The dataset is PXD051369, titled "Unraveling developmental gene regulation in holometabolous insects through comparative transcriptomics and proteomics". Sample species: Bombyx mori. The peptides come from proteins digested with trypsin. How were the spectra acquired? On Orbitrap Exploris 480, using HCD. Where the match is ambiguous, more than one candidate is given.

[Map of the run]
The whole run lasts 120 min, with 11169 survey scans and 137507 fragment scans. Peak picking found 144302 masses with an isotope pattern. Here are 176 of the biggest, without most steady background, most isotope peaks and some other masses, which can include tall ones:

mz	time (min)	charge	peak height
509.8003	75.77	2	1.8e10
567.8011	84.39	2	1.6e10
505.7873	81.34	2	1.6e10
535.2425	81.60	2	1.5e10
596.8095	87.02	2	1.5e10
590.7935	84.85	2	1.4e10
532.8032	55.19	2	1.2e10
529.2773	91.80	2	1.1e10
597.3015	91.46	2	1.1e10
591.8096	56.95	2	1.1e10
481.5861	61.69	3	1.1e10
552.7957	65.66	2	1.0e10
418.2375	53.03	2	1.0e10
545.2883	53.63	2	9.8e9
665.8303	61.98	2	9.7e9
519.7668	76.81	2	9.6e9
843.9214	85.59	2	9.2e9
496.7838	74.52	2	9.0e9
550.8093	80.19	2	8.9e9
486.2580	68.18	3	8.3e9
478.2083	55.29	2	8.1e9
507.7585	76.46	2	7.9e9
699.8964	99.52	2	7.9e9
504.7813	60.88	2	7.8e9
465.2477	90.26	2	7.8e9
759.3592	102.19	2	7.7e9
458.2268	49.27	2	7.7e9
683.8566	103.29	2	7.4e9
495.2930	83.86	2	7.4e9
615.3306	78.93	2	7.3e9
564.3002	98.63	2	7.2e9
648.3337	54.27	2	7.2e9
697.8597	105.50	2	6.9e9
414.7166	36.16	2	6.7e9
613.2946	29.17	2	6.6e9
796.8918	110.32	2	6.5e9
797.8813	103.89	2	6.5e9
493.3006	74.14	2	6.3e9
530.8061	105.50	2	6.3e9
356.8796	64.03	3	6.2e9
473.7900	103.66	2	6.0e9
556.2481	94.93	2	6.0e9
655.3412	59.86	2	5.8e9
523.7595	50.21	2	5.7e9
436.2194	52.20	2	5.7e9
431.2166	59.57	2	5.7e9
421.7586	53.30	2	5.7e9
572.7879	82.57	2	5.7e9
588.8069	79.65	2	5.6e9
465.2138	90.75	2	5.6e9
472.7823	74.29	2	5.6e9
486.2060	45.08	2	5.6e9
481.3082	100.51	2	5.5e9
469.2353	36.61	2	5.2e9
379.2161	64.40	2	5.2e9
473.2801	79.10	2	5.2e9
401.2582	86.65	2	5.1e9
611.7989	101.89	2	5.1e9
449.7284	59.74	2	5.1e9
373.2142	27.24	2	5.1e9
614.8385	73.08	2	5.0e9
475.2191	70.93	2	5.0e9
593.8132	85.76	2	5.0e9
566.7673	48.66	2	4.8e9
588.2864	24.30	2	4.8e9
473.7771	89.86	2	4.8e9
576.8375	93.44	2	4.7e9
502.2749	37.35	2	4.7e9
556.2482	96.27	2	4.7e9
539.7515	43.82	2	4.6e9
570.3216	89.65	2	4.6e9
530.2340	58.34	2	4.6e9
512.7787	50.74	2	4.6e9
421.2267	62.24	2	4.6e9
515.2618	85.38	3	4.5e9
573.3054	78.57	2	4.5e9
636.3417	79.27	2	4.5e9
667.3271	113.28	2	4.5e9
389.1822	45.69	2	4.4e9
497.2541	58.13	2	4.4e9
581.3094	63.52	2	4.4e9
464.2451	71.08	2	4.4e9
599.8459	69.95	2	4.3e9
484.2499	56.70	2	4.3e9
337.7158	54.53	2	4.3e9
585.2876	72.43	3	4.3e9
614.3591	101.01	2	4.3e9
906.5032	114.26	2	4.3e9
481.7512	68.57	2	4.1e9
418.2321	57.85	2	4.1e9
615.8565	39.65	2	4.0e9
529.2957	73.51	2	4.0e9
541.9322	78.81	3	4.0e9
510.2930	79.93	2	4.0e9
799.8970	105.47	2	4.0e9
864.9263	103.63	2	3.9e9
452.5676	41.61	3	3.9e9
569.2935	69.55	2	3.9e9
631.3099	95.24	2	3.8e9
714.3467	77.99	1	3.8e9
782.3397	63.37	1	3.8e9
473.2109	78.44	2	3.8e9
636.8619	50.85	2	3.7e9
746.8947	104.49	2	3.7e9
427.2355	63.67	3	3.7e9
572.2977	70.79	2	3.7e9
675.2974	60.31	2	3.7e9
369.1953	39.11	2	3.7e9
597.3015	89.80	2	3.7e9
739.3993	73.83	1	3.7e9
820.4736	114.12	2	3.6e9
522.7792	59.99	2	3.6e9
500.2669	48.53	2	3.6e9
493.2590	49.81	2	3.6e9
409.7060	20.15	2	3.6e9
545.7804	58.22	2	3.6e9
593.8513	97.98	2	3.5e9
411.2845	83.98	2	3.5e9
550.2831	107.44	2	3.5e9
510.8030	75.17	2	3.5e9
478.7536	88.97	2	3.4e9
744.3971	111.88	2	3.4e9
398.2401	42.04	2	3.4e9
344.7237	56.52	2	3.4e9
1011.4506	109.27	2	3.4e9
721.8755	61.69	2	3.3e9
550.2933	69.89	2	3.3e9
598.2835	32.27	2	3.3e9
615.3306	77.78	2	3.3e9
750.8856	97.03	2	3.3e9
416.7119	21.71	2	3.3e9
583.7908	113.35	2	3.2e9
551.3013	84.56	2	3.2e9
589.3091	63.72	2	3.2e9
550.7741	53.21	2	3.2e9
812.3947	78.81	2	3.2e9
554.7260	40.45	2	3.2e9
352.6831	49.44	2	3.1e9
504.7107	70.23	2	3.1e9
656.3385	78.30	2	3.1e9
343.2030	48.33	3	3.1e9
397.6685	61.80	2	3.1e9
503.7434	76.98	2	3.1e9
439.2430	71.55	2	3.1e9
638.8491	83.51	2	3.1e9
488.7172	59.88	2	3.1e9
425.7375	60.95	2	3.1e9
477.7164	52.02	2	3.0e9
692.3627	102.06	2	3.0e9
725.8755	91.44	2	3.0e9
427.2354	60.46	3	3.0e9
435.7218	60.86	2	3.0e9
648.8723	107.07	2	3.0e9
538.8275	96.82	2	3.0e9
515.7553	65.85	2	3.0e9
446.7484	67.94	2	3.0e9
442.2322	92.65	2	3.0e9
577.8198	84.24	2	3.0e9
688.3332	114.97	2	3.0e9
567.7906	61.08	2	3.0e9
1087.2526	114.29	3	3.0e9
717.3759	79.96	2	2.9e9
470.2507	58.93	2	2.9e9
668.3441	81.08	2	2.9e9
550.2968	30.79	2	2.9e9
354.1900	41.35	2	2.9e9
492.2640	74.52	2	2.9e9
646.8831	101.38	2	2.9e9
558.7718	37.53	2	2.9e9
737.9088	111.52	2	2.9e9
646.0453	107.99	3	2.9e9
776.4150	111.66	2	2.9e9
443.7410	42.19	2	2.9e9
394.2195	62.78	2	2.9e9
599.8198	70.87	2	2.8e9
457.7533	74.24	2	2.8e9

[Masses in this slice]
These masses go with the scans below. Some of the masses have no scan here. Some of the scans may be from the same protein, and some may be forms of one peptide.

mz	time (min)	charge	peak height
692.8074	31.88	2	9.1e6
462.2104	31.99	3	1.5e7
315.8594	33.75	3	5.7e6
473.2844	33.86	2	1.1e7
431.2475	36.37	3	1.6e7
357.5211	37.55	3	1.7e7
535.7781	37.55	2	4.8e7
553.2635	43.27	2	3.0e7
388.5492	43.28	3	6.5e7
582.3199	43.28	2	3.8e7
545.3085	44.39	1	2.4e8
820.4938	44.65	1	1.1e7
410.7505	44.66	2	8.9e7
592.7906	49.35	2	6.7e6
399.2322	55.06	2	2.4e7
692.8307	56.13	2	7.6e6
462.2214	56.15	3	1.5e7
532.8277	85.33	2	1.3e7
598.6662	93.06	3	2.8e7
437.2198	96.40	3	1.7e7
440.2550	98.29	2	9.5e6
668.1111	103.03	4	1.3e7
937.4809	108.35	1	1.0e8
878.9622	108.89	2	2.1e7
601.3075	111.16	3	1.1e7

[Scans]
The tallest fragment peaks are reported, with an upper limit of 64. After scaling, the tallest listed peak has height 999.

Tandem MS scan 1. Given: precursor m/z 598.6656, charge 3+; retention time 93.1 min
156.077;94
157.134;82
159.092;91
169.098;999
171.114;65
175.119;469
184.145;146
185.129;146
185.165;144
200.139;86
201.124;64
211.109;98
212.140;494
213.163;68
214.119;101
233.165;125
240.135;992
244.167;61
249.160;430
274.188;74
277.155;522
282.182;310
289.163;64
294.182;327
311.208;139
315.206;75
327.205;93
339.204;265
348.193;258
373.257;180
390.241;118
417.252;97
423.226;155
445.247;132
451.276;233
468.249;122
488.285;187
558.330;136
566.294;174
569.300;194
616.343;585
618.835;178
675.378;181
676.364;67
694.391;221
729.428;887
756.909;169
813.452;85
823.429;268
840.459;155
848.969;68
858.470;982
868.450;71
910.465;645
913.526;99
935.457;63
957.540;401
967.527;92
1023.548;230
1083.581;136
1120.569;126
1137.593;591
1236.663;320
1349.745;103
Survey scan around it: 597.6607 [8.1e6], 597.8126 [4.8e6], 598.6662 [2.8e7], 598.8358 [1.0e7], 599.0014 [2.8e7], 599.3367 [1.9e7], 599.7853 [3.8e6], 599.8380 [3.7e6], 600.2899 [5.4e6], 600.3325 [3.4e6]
Hits: {"PALYLVNLSEKDYIR": "99%"}
Ion assignments: 169.098 [b2] | 175.119 [y1] | 282.182 [b3] | 327.205 [internal LVN] | 348.193 [internal ALY] | 390.241 [internal LYL] | 417.252 [a4] | 445.247 [b4] | 558.330 [b5] | 566.294 [y4] | 569.300 [y9^2] | 618.835 [y10^2] | 675.378 [y11^2] | 694.391 [y5] | 756.909 [y12^2] | 813.452 [y13^2] | 823.429 [y6] | 840.459 [y14-NH3^2] | 848.969 [y14^2] | 910.465 [y7] | 1023.548 [y8] | 1083.581 [b10-NH3] | 1120.569 [y9-NH3] | 1137.593 [y9] | 1236.663 [y10] | 1349.745 [y11]

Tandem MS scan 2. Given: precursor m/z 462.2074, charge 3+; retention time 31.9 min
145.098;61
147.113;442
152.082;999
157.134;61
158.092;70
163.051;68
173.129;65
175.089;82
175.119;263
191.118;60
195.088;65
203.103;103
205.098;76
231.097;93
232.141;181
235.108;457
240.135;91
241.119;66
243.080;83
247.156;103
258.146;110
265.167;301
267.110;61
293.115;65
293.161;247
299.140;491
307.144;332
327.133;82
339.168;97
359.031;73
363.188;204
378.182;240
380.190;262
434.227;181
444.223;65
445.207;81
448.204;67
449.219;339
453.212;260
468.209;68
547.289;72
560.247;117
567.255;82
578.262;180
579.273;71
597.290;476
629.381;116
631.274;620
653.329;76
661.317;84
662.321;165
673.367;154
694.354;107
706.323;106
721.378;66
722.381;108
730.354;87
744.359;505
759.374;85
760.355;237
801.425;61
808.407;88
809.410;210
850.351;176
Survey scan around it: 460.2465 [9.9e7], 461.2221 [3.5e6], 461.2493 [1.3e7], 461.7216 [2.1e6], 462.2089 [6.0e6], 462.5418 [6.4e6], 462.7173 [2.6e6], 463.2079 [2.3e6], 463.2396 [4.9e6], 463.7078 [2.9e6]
Hits: {"DFKEEGTEAAC[Carbamidomethyl]K": "90%"}
Ion assignments: 147.113 [y1] | 235.108 [a2] | 307.144 [y2] | 378.182 [y3] | 449.219 [y4] | 560.247 [y5-H2O] | 578.262 [y5] | 631.274 [b5-H2O]

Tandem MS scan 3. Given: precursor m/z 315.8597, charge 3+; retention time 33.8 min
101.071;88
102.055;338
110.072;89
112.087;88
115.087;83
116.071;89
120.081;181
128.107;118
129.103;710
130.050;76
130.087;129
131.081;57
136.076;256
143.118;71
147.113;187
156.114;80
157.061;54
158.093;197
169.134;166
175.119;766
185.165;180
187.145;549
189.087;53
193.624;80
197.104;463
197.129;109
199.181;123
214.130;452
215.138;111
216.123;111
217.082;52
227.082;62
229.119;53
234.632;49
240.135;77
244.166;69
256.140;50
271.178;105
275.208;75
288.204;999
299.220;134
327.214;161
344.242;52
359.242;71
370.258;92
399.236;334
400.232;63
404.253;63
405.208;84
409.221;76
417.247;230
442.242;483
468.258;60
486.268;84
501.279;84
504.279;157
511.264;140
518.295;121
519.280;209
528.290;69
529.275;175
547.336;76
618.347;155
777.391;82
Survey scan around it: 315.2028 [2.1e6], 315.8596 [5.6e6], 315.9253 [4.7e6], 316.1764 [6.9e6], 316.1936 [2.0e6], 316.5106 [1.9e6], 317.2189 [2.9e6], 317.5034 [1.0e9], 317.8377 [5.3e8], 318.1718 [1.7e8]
Hits: {"TILVDEKK": "99%"}
Ion assignments: 102.055 [Imm-E] | 129.103 [y1-H2O] | 130.087 [y1-NH3] | 147.113 [y1] | 187.145 [a2] | 193.624 [y3-H2O^2] | 197.129 [b2-H2O] | 215.138 [b2] | 275.208 [y2] | 400.232 [b7^2] | 404.253 [y3] | 519.280 [y4] | 618.347 [y5]

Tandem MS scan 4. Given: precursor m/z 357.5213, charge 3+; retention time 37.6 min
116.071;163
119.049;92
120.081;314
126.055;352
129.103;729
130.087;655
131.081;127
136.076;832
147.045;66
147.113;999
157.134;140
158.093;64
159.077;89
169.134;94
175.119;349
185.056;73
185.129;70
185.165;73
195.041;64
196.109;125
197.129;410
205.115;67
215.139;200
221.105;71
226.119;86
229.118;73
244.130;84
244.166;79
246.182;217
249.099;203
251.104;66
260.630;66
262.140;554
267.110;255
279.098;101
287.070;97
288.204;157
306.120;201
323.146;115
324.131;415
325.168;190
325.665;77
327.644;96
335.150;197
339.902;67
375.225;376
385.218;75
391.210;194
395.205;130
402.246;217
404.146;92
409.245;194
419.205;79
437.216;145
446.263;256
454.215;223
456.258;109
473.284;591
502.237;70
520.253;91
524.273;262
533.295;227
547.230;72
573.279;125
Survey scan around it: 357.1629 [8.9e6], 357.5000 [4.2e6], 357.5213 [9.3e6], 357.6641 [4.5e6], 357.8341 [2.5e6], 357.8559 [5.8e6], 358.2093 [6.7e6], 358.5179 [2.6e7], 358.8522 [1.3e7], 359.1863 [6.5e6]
Hits: {"EHGITSALDK": "99%"}
Ion assignments: 129.103 [y1-H2O] | 130.087 [y1-NH3] | 147.113 [y1] | 244.130 [y2-H2O] | 249.099 [b2-H2O] | 260.630 [b5-H2O^2] | 262.140 [y2] | 267.110 [b2] | 306.120 [b3-H2O] | 324.131 [b3] | 375.225 [y3] | 419.205 [b4-H2O] | 437.216 [b4] | 446.263 [y4] | 520.253 [b5-H2O] | 533.295 [y5]

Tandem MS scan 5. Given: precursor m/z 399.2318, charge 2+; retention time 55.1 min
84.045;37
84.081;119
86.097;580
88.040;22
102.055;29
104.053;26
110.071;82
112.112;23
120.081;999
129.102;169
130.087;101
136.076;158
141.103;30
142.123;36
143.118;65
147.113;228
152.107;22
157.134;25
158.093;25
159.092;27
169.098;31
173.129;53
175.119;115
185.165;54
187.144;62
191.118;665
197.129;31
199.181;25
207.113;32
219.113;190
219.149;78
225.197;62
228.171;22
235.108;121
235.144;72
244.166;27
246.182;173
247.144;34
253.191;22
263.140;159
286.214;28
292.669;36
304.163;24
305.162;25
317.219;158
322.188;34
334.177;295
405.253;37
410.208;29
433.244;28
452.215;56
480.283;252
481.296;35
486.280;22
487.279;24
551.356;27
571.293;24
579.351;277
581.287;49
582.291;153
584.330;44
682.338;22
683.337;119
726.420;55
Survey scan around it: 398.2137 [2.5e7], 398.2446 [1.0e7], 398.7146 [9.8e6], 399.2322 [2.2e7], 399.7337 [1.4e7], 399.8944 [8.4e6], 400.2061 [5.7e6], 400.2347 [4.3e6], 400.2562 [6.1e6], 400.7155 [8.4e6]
Hits: {"AFVYAVK": "99%"}
Ion assignments: 84.081 [Imm-K-NH3] | 120.081 [Imm-F] | 129.102 [y1-H2O] | 130.087 [y1-NH3] | 136.076 [Imm-Y] | 147.113 [y1] | 191.118 [a2] | 207.113 [internal YA-CO] | 219.113 [b2] | 219.149 [internal FV-CO] | 228.171 [y2-H2O] | 235.108 [internal YA] | 235.144 [internal VY-CO] | 246.182 [y2] | 247.144 [internal FV] | 263.140 [internal VY] | 317.219 [y3] | 334.177 [internal VYA] | 410.208 [internal FVY] | 433.244 [internal VYAV] | 480.283 [y4] | 579.351 [y5] | 726.420 [y6]

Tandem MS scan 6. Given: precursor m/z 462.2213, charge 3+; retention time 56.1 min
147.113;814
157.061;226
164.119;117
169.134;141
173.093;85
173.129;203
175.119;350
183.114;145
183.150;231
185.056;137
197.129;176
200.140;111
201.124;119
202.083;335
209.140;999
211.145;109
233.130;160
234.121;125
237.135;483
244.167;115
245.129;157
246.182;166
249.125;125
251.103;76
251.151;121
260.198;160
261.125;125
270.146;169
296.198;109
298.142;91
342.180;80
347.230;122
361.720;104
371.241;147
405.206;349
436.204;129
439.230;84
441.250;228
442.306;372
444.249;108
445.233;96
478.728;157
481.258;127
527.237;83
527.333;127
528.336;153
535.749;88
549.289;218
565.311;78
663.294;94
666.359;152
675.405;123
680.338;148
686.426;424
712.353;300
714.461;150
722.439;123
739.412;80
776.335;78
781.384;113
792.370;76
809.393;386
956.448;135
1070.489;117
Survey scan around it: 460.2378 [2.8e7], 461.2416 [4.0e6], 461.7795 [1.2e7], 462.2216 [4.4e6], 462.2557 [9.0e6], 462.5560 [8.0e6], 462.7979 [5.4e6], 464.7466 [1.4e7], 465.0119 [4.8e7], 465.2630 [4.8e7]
Hits: {"SNINFEDRFDK": "99%"}
Ion assignments: 147.113 [y1] | 185.056 [b2-NH3] | 202.083 [b2] | 298.142 [b3-NH3] | 342.180 [internal NIN] | 478.728 [y7^2] | 527.237 [y8-NH3^2] | 535.749 [y8^2] | 565.311 [y4] | 680.338 [y5] | 956.448 [y7] | 1070.489 [y8]

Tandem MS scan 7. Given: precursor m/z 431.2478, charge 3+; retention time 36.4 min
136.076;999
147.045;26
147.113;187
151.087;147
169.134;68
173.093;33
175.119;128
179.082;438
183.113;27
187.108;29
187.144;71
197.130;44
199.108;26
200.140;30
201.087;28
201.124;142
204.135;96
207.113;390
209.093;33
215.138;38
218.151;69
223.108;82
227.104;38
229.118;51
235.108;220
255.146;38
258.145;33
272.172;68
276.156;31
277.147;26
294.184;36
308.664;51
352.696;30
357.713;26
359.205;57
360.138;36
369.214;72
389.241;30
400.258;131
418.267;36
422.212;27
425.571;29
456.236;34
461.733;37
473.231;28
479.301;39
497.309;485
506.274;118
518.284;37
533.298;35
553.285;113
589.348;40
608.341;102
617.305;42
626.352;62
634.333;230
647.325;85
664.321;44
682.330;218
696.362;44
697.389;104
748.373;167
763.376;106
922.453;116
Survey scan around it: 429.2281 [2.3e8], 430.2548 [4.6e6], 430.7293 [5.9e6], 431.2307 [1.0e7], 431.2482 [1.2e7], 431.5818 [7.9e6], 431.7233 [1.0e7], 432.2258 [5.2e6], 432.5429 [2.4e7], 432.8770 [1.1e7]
Hits: {"KLKPEYDSLAK": "99%"}
Ion assignments: 136.076 [Imm-Y] | 147.113 [y1] | 200.140 [y2-H2O] | 201.124 [y2-NH3] | 218.151 [y2] | 258.145 [y5-H2O^2] | 400.258 [y4-H2O] | 418.267 [y4] | 425.571 [precursor-NH3^3] | 461.733 [y8^2] | 533.298 [y5] | 696.362 [y6] | 922.453 [y8]

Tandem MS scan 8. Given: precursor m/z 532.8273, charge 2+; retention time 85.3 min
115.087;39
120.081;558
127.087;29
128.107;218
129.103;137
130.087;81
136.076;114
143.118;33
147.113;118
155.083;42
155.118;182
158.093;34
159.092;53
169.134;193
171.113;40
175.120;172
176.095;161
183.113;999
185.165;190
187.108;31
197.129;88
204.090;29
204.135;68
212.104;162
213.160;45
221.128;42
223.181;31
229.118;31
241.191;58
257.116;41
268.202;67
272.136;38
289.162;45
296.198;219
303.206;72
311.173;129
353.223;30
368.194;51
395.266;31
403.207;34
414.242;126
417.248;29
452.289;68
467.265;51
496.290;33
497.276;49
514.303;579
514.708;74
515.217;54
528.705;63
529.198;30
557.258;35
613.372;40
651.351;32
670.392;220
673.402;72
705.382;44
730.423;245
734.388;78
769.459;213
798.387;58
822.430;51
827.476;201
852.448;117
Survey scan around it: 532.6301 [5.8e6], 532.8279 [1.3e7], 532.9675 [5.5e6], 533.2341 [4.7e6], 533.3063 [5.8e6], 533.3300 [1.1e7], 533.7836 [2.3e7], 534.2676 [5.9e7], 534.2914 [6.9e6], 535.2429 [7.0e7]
Hits: {"[Delta:H(2)C(2)]-VGIVGVPNVGK": "90%"}
Ion assignments: 129.103 [y1-H2O] | 130.087 [y1-NH3] | 143.118 [internal GI-CO] | 147.113 [y1] | 155.118 [a2] | 169.134 [internal VP-CO] | 171.113 [internal GI] | 183.113 [b2] | 185.165 [internal IV-CO] | 187.108 [y2-NH3] | 197.129 [internal VP] | 204.135 [y2] | 212.104 [internal PN] | 213.160 [internal IV] | 268.202 [a3] | 296.198 [b3] | 303.206 [y3] | 311.173 [internal VPN] | 353.223 [internal VGVP] | 368.194 [internal GVPN] | 395.266 [b4] | 417.248 [y4] | 452.289 [b5] | 497.276 [y5-NH3] | 514.303 [y5] | 613.372 [y6] | 670.392 [y7] | 769.459 [y8]

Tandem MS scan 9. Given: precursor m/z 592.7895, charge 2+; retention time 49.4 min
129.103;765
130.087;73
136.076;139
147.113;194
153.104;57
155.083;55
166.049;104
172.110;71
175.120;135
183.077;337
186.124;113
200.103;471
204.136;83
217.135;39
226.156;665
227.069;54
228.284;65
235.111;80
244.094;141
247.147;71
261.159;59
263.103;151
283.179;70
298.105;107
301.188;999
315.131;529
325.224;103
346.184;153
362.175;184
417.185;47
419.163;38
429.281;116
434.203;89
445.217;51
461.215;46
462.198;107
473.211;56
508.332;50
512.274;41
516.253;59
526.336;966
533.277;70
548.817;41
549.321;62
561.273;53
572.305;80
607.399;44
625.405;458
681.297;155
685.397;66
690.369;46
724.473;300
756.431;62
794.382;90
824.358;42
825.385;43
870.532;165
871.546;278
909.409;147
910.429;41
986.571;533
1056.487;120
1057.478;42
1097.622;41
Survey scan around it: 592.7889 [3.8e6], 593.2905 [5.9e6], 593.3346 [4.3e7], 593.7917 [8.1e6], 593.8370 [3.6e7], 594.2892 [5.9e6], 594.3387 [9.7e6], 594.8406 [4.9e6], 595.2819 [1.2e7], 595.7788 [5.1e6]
Hits: {"KFDIGYN[Deamidated]GNR": "90%"}
Ion assignments: 136.076 [Imm-Y] | 175.120 [y1] | 346.184 [y3] | 461.215 [y4] | 681.297 [y6] | 794.382 [y7] | 909.409 [y8] | 1056.487 [y9]

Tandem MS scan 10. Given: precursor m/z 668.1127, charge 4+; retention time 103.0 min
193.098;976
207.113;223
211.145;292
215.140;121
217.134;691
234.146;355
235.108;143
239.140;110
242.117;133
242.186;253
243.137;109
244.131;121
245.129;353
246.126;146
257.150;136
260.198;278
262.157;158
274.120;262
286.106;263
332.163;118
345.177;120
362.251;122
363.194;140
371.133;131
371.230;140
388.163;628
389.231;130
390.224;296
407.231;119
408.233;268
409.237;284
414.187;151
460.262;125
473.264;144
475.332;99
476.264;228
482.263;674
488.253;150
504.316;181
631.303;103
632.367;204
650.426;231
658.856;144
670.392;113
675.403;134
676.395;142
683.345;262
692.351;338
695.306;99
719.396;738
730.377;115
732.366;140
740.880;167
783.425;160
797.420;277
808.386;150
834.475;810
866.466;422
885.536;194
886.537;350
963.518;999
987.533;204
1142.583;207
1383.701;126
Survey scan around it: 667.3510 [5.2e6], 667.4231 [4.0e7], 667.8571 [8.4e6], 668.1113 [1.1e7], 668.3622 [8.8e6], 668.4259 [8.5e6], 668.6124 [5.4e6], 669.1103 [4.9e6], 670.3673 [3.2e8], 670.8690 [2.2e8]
Hits: {"LKEWIDKNDPGSPLIPFSGVLESK": "99%"}
Ion assignments: 234.146 [y2] | 242.117 [internal PGS] | 242.186 [b2] | 244.131 [internal SGV] | 332.163 [internal PFS] | 345.177 [y3-H2O] | 363.194 [y3] | 371.230 [b3] | 473.264 [y9-H2O^2] | 482.263 [y9^2] | 488.253 [internal PFSGV] | 632.367 [y6] | 670.392 [b5] | 683.345 [b12-H2O^2] | 692.351 [b12^2] | 719.396 [y7] | 732.366 [b13-NH3^2] | 740.880 [b13^2] | 797.420 [b14^2] | 866.466 [y8] | 963.518 [y9] | 1142.583 [b9] | 1383.701 [b12]

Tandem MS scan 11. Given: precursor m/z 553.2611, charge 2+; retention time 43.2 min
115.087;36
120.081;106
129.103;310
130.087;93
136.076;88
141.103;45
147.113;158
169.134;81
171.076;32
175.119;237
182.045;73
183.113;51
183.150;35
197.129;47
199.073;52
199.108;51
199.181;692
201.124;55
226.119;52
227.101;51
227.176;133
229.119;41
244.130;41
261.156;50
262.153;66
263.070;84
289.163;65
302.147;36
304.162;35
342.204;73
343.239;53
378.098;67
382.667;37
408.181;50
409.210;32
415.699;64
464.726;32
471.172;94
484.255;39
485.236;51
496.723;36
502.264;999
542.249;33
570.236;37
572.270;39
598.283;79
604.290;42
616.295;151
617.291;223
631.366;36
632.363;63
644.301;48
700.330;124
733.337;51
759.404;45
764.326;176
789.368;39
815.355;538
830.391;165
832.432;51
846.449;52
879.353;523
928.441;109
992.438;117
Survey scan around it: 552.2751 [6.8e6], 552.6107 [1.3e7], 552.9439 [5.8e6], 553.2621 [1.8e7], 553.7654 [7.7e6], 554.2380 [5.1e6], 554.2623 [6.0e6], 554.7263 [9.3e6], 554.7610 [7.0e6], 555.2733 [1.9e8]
Hits: {"LLDM[Oxidation]DPTER": "90%"}
Ion assignments: 175.119 [y1] | 199.108 [internal PT] | 199.181 [a2] | 201.124 [internal LD-CO] | 227.176 [b2] | 229.119 [internal LD] | 263.070 [internal DM[Oxidation]] | 304.162 [y2] | 342.204 [b3] | 378.098 [internal DM[Oxidation]D] | 382.667 [y6^2] | 464.726 [y8-CH4SO^2] | 484.255 [y4-H2O] | 485.236 [y4-NH3] | 496.723 [y8^2] | 502.264 [y4] | 617.291 [y5] | 700.330 [y6-CH4SO] | 764.326 [y6] | 815.355 [y7-CH4SO] | 879.353 [y7] | 928.441 [y8-CH4SO] | 992.438 [y8]

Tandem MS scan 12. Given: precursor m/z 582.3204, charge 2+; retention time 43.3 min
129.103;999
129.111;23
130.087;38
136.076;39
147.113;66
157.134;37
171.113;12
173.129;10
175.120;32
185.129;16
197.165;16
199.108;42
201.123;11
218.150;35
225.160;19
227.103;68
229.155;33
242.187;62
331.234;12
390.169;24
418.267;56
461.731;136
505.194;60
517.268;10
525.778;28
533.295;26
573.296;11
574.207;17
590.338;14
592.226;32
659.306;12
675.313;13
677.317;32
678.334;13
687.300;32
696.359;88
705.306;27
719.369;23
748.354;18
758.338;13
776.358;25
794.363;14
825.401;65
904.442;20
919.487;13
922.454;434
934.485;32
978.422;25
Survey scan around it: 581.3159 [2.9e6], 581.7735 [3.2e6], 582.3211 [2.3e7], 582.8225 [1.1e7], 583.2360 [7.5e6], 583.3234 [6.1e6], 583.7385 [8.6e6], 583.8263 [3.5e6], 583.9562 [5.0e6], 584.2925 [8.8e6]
Relative to scan 7, this peptide measures about 128.10 Da lighter. Recurring here: scan 7's y1, y2, y4, y5, y6, y8 and y8^2.
Hits: {"LKPEYDSLAK": "99%"}
Ion assignments: 129.103 [y1-H2O] | 130.087 [y1-NH3] | 136.076 [Imm-Y] | 147.113 [y1] | 157.134 [internal LA-CO] | 185.129 [internal LA] | 199.108 [internal PE-CO] | 201.123 [y2-NH3] | 218.150 [y2] | 225.160 [b2-NH3] | 227.103 [internal PE] | 242.187 [b2] | 331.234 [y3] | 390.169 [internal PEY] | 418.267 [y4] | 461.731 [y8^2] | 505.194 [internal PEYD] | 517.268 [y9-NH3^2] | 525.778 [y9^2] | 533.295 [y5] | 592.226 [internal PEYDS] | 696.359 [y6] | 705.306 [internal PEYDSL] | 825.401 [y7] | 904.442 [y8-H2O] | 922.454 [y8]

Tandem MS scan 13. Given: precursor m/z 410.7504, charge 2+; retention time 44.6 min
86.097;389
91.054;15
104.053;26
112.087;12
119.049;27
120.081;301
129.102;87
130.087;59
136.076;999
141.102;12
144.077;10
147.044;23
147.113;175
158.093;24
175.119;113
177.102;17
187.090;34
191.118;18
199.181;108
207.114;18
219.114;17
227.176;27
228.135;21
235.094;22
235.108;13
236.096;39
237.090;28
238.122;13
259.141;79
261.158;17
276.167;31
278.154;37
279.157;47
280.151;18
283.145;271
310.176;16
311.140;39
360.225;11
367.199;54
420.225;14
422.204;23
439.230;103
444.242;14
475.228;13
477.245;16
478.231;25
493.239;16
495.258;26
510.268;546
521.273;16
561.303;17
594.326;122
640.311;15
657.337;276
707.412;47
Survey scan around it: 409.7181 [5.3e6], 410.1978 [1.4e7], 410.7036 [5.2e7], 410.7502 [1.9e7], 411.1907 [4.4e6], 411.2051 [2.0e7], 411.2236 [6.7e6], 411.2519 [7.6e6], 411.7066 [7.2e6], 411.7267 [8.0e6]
Hits: {"IIVQGYK": "99%"}
Ion assignments: 86.097 [Imm-L/I] | 129.102 [y1-H2O] | 130.087 [y1-NH3] | 136.076 [Imm-Y] | 147.113 [y1] | 199.181 [a2] | 227.176 [b2] | 228.135 [internal VQ] | 310.176 [y2] | 367.199 [y3] | 477.245 [y4-H2O] | 478.231 [y4-NH3] | 495.258 [y4] | 594.326 [y5] | 707.412 [y6]

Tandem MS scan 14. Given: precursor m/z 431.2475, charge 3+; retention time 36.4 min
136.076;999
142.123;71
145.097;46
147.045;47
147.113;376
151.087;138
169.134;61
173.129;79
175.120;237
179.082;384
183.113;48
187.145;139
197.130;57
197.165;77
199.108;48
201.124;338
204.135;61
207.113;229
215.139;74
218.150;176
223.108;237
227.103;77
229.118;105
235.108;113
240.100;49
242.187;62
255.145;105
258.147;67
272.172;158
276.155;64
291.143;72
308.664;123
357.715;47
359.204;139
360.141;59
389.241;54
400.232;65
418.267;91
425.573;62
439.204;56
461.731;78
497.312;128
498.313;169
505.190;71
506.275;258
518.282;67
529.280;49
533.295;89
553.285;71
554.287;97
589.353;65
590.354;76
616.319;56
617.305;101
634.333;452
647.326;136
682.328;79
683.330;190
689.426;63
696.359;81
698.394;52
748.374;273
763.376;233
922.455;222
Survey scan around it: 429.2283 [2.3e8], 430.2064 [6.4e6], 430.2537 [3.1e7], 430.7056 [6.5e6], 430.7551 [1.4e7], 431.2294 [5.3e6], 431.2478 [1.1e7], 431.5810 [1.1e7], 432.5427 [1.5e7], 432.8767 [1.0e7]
Same precursor as scan 7 and at about the same time. The peaks in common include scan 7's y1, y2, y4, y5, y6, y8 and y8^2.
Hits: {"KLKPEYDSLAK": "99%"}
Ion assignments: 136.076 [Imm-Y] | 147.113 [y1] | 201.124 [y2-NH3] | 218.150 [y2] | 242.187 [b2] | 258.147 [y5-H2O^2] | 418.267 [y4] | 425.573 [precursor-NH3^3] | 461.731 [y8^2] | 505.190 [internal PEYD] | 529.280 [b9-NH3^2] | 533.295 [y5] | 696.359 [y6] | 922.455 [y8]

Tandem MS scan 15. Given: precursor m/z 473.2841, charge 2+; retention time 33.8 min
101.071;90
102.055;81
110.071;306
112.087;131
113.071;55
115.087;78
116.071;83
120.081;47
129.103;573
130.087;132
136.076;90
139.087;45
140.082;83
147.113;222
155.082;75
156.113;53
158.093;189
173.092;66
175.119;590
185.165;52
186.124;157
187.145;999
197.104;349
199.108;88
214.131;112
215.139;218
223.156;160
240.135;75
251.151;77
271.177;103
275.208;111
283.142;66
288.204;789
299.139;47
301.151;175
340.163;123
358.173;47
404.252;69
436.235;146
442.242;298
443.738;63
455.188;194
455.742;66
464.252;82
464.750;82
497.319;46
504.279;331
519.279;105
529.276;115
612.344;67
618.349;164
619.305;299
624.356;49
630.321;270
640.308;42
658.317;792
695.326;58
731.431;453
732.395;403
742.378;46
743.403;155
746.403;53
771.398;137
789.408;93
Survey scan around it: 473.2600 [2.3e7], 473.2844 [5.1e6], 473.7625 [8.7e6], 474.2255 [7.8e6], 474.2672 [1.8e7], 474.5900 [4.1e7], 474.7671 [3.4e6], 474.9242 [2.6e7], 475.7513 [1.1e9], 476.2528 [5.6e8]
Same neutral mass as scan 3, at another charge and at about the same time. Recurring here: scan 3's b2, y1, y2, y3, y4 and y5.
Hits: {"TILVDEKK": "99%"}
Ion assignments: 102.055 [Imm-E] | 129.103 [y1-H2O] | 130.087 [y1-NH3] | 147.113 [y1] | 187.145 [a2] | 215.139 [b2] | 275.208 [y2] | 404.252 [y3] | 519.279 [y4] | 618.349 [y5] | 731.431 [y6]

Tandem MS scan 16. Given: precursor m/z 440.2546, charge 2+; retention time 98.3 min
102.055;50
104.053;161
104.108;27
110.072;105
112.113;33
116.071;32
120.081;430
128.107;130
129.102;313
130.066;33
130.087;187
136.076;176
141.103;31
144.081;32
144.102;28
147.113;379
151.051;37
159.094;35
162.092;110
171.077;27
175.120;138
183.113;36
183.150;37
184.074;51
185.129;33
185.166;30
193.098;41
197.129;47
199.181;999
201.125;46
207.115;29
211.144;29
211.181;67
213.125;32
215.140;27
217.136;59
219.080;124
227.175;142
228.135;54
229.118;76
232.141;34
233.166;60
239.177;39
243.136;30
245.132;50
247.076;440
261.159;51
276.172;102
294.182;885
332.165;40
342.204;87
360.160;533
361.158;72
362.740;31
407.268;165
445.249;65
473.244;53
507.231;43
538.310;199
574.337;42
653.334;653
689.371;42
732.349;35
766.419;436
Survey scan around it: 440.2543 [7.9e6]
Hits: {"LLDMIFK": "99%"}
Ion assignments: 104.053 [Imm-M] | 120.081 [Imm-F] | 129.102 [y1-H2O] | 130.087 [y1-NH3] | 147.113 [y1] | 199.181 [a2] | 201.125 [internal LD-CO] | 217.136 [internal MI-CO] | 219.080 [internal DM-CO] | 227.175 [b2] | 229.118 [internal LD] | 233.166 [internal IF-CO] | 245.132 [internal MI] | 247.076 [internal DM] | 261.159 [internal IF] | 276.172 [y2-H2O] | 294.182 [y2] | 342.204 [b3] | 360.160 [internal LDM] | 407.268 [y3] | 445.249 [a4] | 473.244 [b4] | 507.231 [internal DMIF] | 538.310 [y4] | 653.334 [y5] | 766.419 [y6]

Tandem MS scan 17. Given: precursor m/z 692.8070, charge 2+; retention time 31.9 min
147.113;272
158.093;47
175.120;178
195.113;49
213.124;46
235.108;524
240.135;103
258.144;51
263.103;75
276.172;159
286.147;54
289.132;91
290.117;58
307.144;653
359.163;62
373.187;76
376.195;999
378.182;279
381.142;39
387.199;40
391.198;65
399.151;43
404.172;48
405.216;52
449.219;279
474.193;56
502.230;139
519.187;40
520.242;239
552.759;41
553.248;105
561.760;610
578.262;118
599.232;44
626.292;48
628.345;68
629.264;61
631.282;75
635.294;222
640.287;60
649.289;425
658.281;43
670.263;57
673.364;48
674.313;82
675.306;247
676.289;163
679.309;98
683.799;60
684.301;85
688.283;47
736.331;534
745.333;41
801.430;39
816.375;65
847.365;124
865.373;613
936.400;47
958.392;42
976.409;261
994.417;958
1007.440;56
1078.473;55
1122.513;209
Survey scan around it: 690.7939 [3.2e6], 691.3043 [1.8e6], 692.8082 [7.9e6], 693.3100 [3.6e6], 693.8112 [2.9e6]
Same neutral mass as scan 2, in a different charge state and at about the same time. The peaks in common include scan 2's y1, y2, y3, y4 and y5.
Hits: {"DFKEEGTEAAC[Carbamidomethyl]K": "99%"}
Ion assignments: 147.113 [y1] | 235.108 [a2] | 240.135 [internal KE-H2O] | 258.144 [internal KE] | 263.103 [b2] | 276.172 [internal FK] | 289.132 [y2-H2O] | 290.117 [y2-NH3] | 307.144 [y2] | 373.187 [b3-H2O] | 378.182 [y3] | 391.198 [b3] | 405.216 [internal FKE] | 449.219 [y4] | 502.230 [b4-H2O] | 520.242 [b4] | 552.759 [y10-H2O^2] | 553.248 [y10-NH3^2] | 561.760 [y10^2] | 578.262 [y5] | 626.292 [y11-H2O^2] | 635.294 [y11^2] | 649.289 [b5] | 679.309 [y6] | 683.799 [precursor-H2O^2] | 684.301 [precursor-NH3^2] | 736.331 [y7] | 847.365 [y8-H2O] | 865.373 [y8] | 936.400 [b8] | 976.409 [y9-H2O] | 994.417 [y9] | 1007.440 [b9] | 1078.473 [b10] | 1122.513 [y10]

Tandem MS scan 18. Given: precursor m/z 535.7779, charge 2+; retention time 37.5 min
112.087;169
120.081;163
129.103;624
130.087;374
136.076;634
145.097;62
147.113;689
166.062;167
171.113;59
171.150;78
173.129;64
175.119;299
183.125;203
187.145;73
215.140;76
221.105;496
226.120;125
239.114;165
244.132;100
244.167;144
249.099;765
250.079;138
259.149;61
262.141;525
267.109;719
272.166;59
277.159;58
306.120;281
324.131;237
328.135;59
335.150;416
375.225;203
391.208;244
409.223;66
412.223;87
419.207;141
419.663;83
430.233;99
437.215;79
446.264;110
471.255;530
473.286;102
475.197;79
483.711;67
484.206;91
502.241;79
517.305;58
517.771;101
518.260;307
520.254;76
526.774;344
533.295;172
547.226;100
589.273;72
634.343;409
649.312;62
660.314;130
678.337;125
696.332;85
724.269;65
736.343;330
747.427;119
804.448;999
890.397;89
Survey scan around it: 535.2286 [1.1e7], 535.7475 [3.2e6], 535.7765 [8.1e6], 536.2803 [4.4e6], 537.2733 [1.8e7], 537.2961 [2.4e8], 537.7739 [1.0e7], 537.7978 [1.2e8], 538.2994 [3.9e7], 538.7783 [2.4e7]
Same neutral mass as scan 4, in a different charge state and at about the same time. Shared peaks include scan 4's b2, b3, b4, y1, y2, y3, y4 and y5.
Hits: {"EHGITSALDK": "99%"}
Ion assignments: 129.103 [y1-H2O] | 130.087 [y1-NH3] | 147.113 [y1] | 171.113 [internal GI] | 187.145 [internal IT-CO] | 215.140 [internal IT] | 239.114 [a2] | 244.132 [y2-H2O] | 249.099 [b2-H2O] | 262.141 [y2] | 267.109 [b2] | 306.120 [b3-H2O] | 324.131 [b3] | 375.225 [y3] | 409.223 [a4] | 419.207 [b4-H2O] | 437.215 [b4] | 446.264 [y4] | 471.255 [y9^2] | 520.254 [b5-H2O] | 526.774 [precursor-H2O^2] | 533.295 [y5] | 634.343 [y6] | 696.332 [b7] | 747.427 [y7] | 804.448 [y8]

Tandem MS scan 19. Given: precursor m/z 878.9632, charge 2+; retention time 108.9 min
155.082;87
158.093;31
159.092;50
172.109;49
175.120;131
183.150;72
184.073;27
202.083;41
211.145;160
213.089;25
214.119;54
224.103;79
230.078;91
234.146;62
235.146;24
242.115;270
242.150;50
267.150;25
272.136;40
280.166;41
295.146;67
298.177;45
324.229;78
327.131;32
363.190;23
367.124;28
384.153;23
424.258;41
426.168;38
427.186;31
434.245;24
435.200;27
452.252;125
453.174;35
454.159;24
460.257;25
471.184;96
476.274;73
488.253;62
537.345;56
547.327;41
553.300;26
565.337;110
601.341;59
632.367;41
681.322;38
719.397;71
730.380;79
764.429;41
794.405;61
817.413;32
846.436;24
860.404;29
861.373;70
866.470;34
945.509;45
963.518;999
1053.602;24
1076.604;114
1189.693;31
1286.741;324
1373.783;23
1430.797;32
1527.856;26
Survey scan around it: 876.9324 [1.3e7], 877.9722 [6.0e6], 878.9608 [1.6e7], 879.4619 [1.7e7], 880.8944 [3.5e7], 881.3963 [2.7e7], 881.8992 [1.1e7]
Against scan 10, the neutral mass is about 912.51 Da lighter. Recurring here: that scan's y2, y3, y6, y7, y8 and y9. Moved by the same mass: that scan's b9 to 230.078 (b2 here), b12 to 471.184 (b5 here).
Hits: {"NDPGSPLIPFSGVLESK": "99%"}
Ion assignments: 155.082 [internal PG] | 183.150 [internal PL-CO] | 202.083 [a2] | 211.145 [internal PL] | 213.089 [internal DP] | 224.103 [internal PGS-H2O] | 230.078 [b2] | 234.146 [y2] | 242.115 [internal PGS] | 280.166 [internal SPL-H2O] | 298.177 [internal SPL] | 324.229 [internal PLI] | 327.131 [b3] | 363.190 [y3] | 367.124 [b4-NH3] | 384.153 [b4] | 452.252 [internal PGSPL] | 453.174 [b5-H2O] | 454.159 [b5-NH3] | 471.184 [b5] | 476.274 [y4] | 488.253 [internal PFSGV] | 565.337 [internal PGSPLI] | 601.341 [internal PFSGVL] | 632.367 [y6] | 681.322 [b7] | 719.397 [y7] | 764.429 [y15^2] | 794.405 [b8] | 866.470 [y8] | 945.509 [y9-H2O] | 963.518 [y9] | 1076.604 [y10] | 1189.693 [y11] | 1286.741 [y12] | 1373.783 [y13] | 1430.797 [y14] | 1527.856 [y15]

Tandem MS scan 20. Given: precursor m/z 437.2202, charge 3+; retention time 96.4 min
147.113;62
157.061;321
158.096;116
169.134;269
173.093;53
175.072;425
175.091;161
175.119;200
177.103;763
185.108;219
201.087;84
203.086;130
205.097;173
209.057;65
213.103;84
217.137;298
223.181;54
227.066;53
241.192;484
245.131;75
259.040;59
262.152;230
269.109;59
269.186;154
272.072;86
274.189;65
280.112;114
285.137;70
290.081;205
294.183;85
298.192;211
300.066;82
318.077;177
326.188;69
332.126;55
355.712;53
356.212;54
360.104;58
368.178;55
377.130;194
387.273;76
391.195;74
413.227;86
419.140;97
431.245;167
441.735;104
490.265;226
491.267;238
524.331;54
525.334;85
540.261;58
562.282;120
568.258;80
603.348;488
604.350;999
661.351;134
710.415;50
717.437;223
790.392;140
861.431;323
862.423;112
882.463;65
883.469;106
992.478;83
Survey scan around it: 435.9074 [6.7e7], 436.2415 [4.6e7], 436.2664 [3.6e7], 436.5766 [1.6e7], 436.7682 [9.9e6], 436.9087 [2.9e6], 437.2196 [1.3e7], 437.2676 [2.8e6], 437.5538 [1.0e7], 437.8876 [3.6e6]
Hits: {"GFIMAEVMHFK": "99%"}
Ion assignments: 147.113 [y1] | 177.103 [a2] | 205.097 [b2] | 294.183 [y2] | 431.245 [y3] | 562.282 [y4] | 661.351 [y5] | 790.392 [y6] | 861.431 [y7] | 992.478 [y8]

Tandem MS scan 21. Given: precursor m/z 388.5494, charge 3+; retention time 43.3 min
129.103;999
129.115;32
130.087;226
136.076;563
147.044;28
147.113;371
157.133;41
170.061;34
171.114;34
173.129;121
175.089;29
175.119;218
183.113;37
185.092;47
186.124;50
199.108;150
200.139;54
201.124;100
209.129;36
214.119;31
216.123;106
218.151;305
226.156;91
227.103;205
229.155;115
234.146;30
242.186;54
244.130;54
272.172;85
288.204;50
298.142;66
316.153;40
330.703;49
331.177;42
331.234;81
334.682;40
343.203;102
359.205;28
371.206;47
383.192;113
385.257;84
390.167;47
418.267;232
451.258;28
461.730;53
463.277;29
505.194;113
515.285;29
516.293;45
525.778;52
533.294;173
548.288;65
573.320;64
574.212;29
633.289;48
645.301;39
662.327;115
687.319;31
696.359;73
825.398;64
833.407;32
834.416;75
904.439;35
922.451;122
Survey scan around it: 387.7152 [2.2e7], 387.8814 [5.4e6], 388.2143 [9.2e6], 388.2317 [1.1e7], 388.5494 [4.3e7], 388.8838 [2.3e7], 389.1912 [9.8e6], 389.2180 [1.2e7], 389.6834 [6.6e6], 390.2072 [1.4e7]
The same neutral mass as scan 12, at another charge and at about the same time. The peaks in common include that scan's y3, y4, y5, y6, y7, y8, y8^2 and y9^2.
Hits: {"LKPEYDSLAK": "99%"}
Ion assignments: 129.103 [y1-H2O] | 130.087 [y1-NH3] | 136.076 [Imm-Y] | 147.113 [y1] | 200.139 [y2-H2O] | 201.124 [y2-NH3] | 218.151 [y2] | 242.186 [b2] | 298.142 [internal DSL-H2O] | 316.153 [internal DSL] | 331.234 [y3] | 390.167 [internal PEY] | 418.267 [y4] | 451.258 [b4-NH3] | 461.730 [y8^2] | 505.194 [internal PEYD] | 515.285 [y5-H2O] | 525.778 [y9^2] | 533.294 [y5] | 696.359 [y6] | 825.398 [y7] | 833.407 [b7] | 904.439 [y8-H2O] | 922.451 [y8]

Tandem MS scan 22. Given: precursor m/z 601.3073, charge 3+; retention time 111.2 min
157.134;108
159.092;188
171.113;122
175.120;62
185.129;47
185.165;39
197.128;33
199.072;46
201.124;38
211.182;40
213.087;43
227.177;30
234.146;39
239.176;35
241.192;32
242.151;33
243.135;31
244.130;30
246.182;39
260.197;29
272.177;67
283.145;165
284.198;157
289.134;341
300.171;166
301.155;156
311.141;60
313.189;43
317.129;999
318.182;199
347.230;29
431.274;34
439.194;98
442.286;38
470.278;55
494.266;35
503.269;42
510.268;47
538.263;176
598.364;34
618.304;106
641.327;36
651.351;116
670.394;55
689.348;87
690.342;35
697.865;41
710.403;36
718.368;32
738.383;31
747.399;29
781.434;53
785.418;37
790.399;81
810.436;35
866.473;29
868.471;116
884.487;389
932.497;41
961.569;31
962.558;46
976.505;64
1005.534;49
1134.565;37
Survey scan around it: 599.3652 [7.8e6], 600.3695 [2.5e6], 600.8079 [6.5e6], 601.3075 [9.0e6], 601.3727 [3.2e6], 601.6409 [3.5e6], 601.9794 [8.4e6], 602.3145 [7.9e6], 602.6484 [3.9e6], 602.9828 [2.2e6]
Hits: {"ALQLEYFFTAGADEVK": "90%"}
Ion assignments: 157.134 [a2] | 185.129 [b2] | 246.182 [y2] | 313.189 [b3] | 618.304 [y6] | 689.348 [y7] | 718.368 [b6] | 790.399 [y8]

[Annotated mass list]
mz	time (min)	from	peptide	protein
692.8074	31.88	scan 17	DFKEEGTEAAC[Carbamidomethyl]K	Obg-like ATPase 1 (Q1HQC4)
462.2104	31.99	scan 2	DFKEEGTEAAC[Carbamidomethyl]K	Obg-like ATPase 1 (Q1HQC4)
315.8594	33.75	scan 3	TILVDEKK	Obg-like ATPase 1 (Q1HQC4)
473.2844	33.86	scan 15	TILVDEKK	Obg-like ATPase 1 (Q1HQC4)
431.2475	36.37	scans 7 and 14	KLKPEYDSLAK	Obg-like ATPase 1 (Q1HQC4)
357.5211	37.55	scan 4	EHGITSALDK	Obg-like ATPase 1 (Q1HQC4)
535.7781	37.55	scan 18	EHGITSALDK	Obg-like ATPase 1 (Q1HQC4)
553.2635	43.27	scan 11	LLDM[Oxidation]DPTER	Obg-like ATPase 1 (Q1HQC4)
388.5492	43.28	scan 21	LKPEYDSLAK	Obg-like ATPase 1 (Q1HQC4)
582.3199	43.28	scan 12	LKPEYDSLAK	Obg-like ATPase 1 (Q1HQC4)
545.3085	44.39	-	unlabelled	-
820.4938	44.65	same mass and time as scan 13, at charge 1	IIVQGYK	Obg-like ATPase 1 (Q1HQC4)
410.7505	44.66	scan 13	IIVQGYK	Obg-like ATPase 1 (Q1HQC4)
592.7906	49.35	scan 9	KFDIGYN[Deamidated]GNR	Transmembrane 9 superfamily member (A0A8R2ARY1)
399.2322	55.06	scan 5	AFVYAVK	Transmembrane 9 superfamily member (A0A8R2ARY1)
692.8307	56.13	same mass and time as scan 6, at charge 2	SNINFEDRFDK	Transmembrane 9 superfamily member (A0A8R2ARY1)
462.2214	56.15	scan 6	SNINFEDRFDK	Transmembrane 9 superfamily member (A0A8R2ARY1)
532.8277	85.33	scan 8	[Delta:H(2)C(2)]-VGIVGVPNVGK	Obg-like ATPase 1 (Q1HQC4)
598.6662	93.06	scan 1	PALYLVNLSEKDYIR	Obg-like ATPase 1 (Q1HQC4)
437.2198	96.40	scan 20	GFIMAEVMHFK	Obg-like ATPase 1 (Q1HQC4)
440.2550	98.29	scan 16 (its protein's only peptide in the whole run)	LLDMIFK	Farnesyl pyrophosphate synthase (A5A7A6) (rests on one peptide)
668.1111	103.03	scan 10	LKEWIDKNDPGSPLIPFSGVLESK	Obg-like ATPase 1 (Q1HQC4)
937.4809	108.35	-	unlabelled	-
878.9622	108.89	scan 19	NDPGSPLIPFSGVLESK	Obg-like ATPase 1 (Q1HQC4)
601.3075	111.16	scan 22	ALQLEYFFTAGADEVK	Obg-like ATPase 1 (Q1HQC4)

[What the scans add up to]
- Scans 1, 2, 3, 4, 7, 8, 10, 11, 12, 13, 14, 15, 17, 18, 19, 20, 21 and 22: 13 peptides of Obg-like ATPase 1 (732871, Q1HQC4). These scans cover residues 24-34, 177-187, 190-197, 222-236, 245-277, 283-315 and 339-361 of its 397 residues.
- Scans 5, 6 and 9: 3 peptides of Transmembrane 9 superfamily member (A0A8R2ARY1). These scans cover residues 107-113, 146-155 and 186-196 of its 575 residues.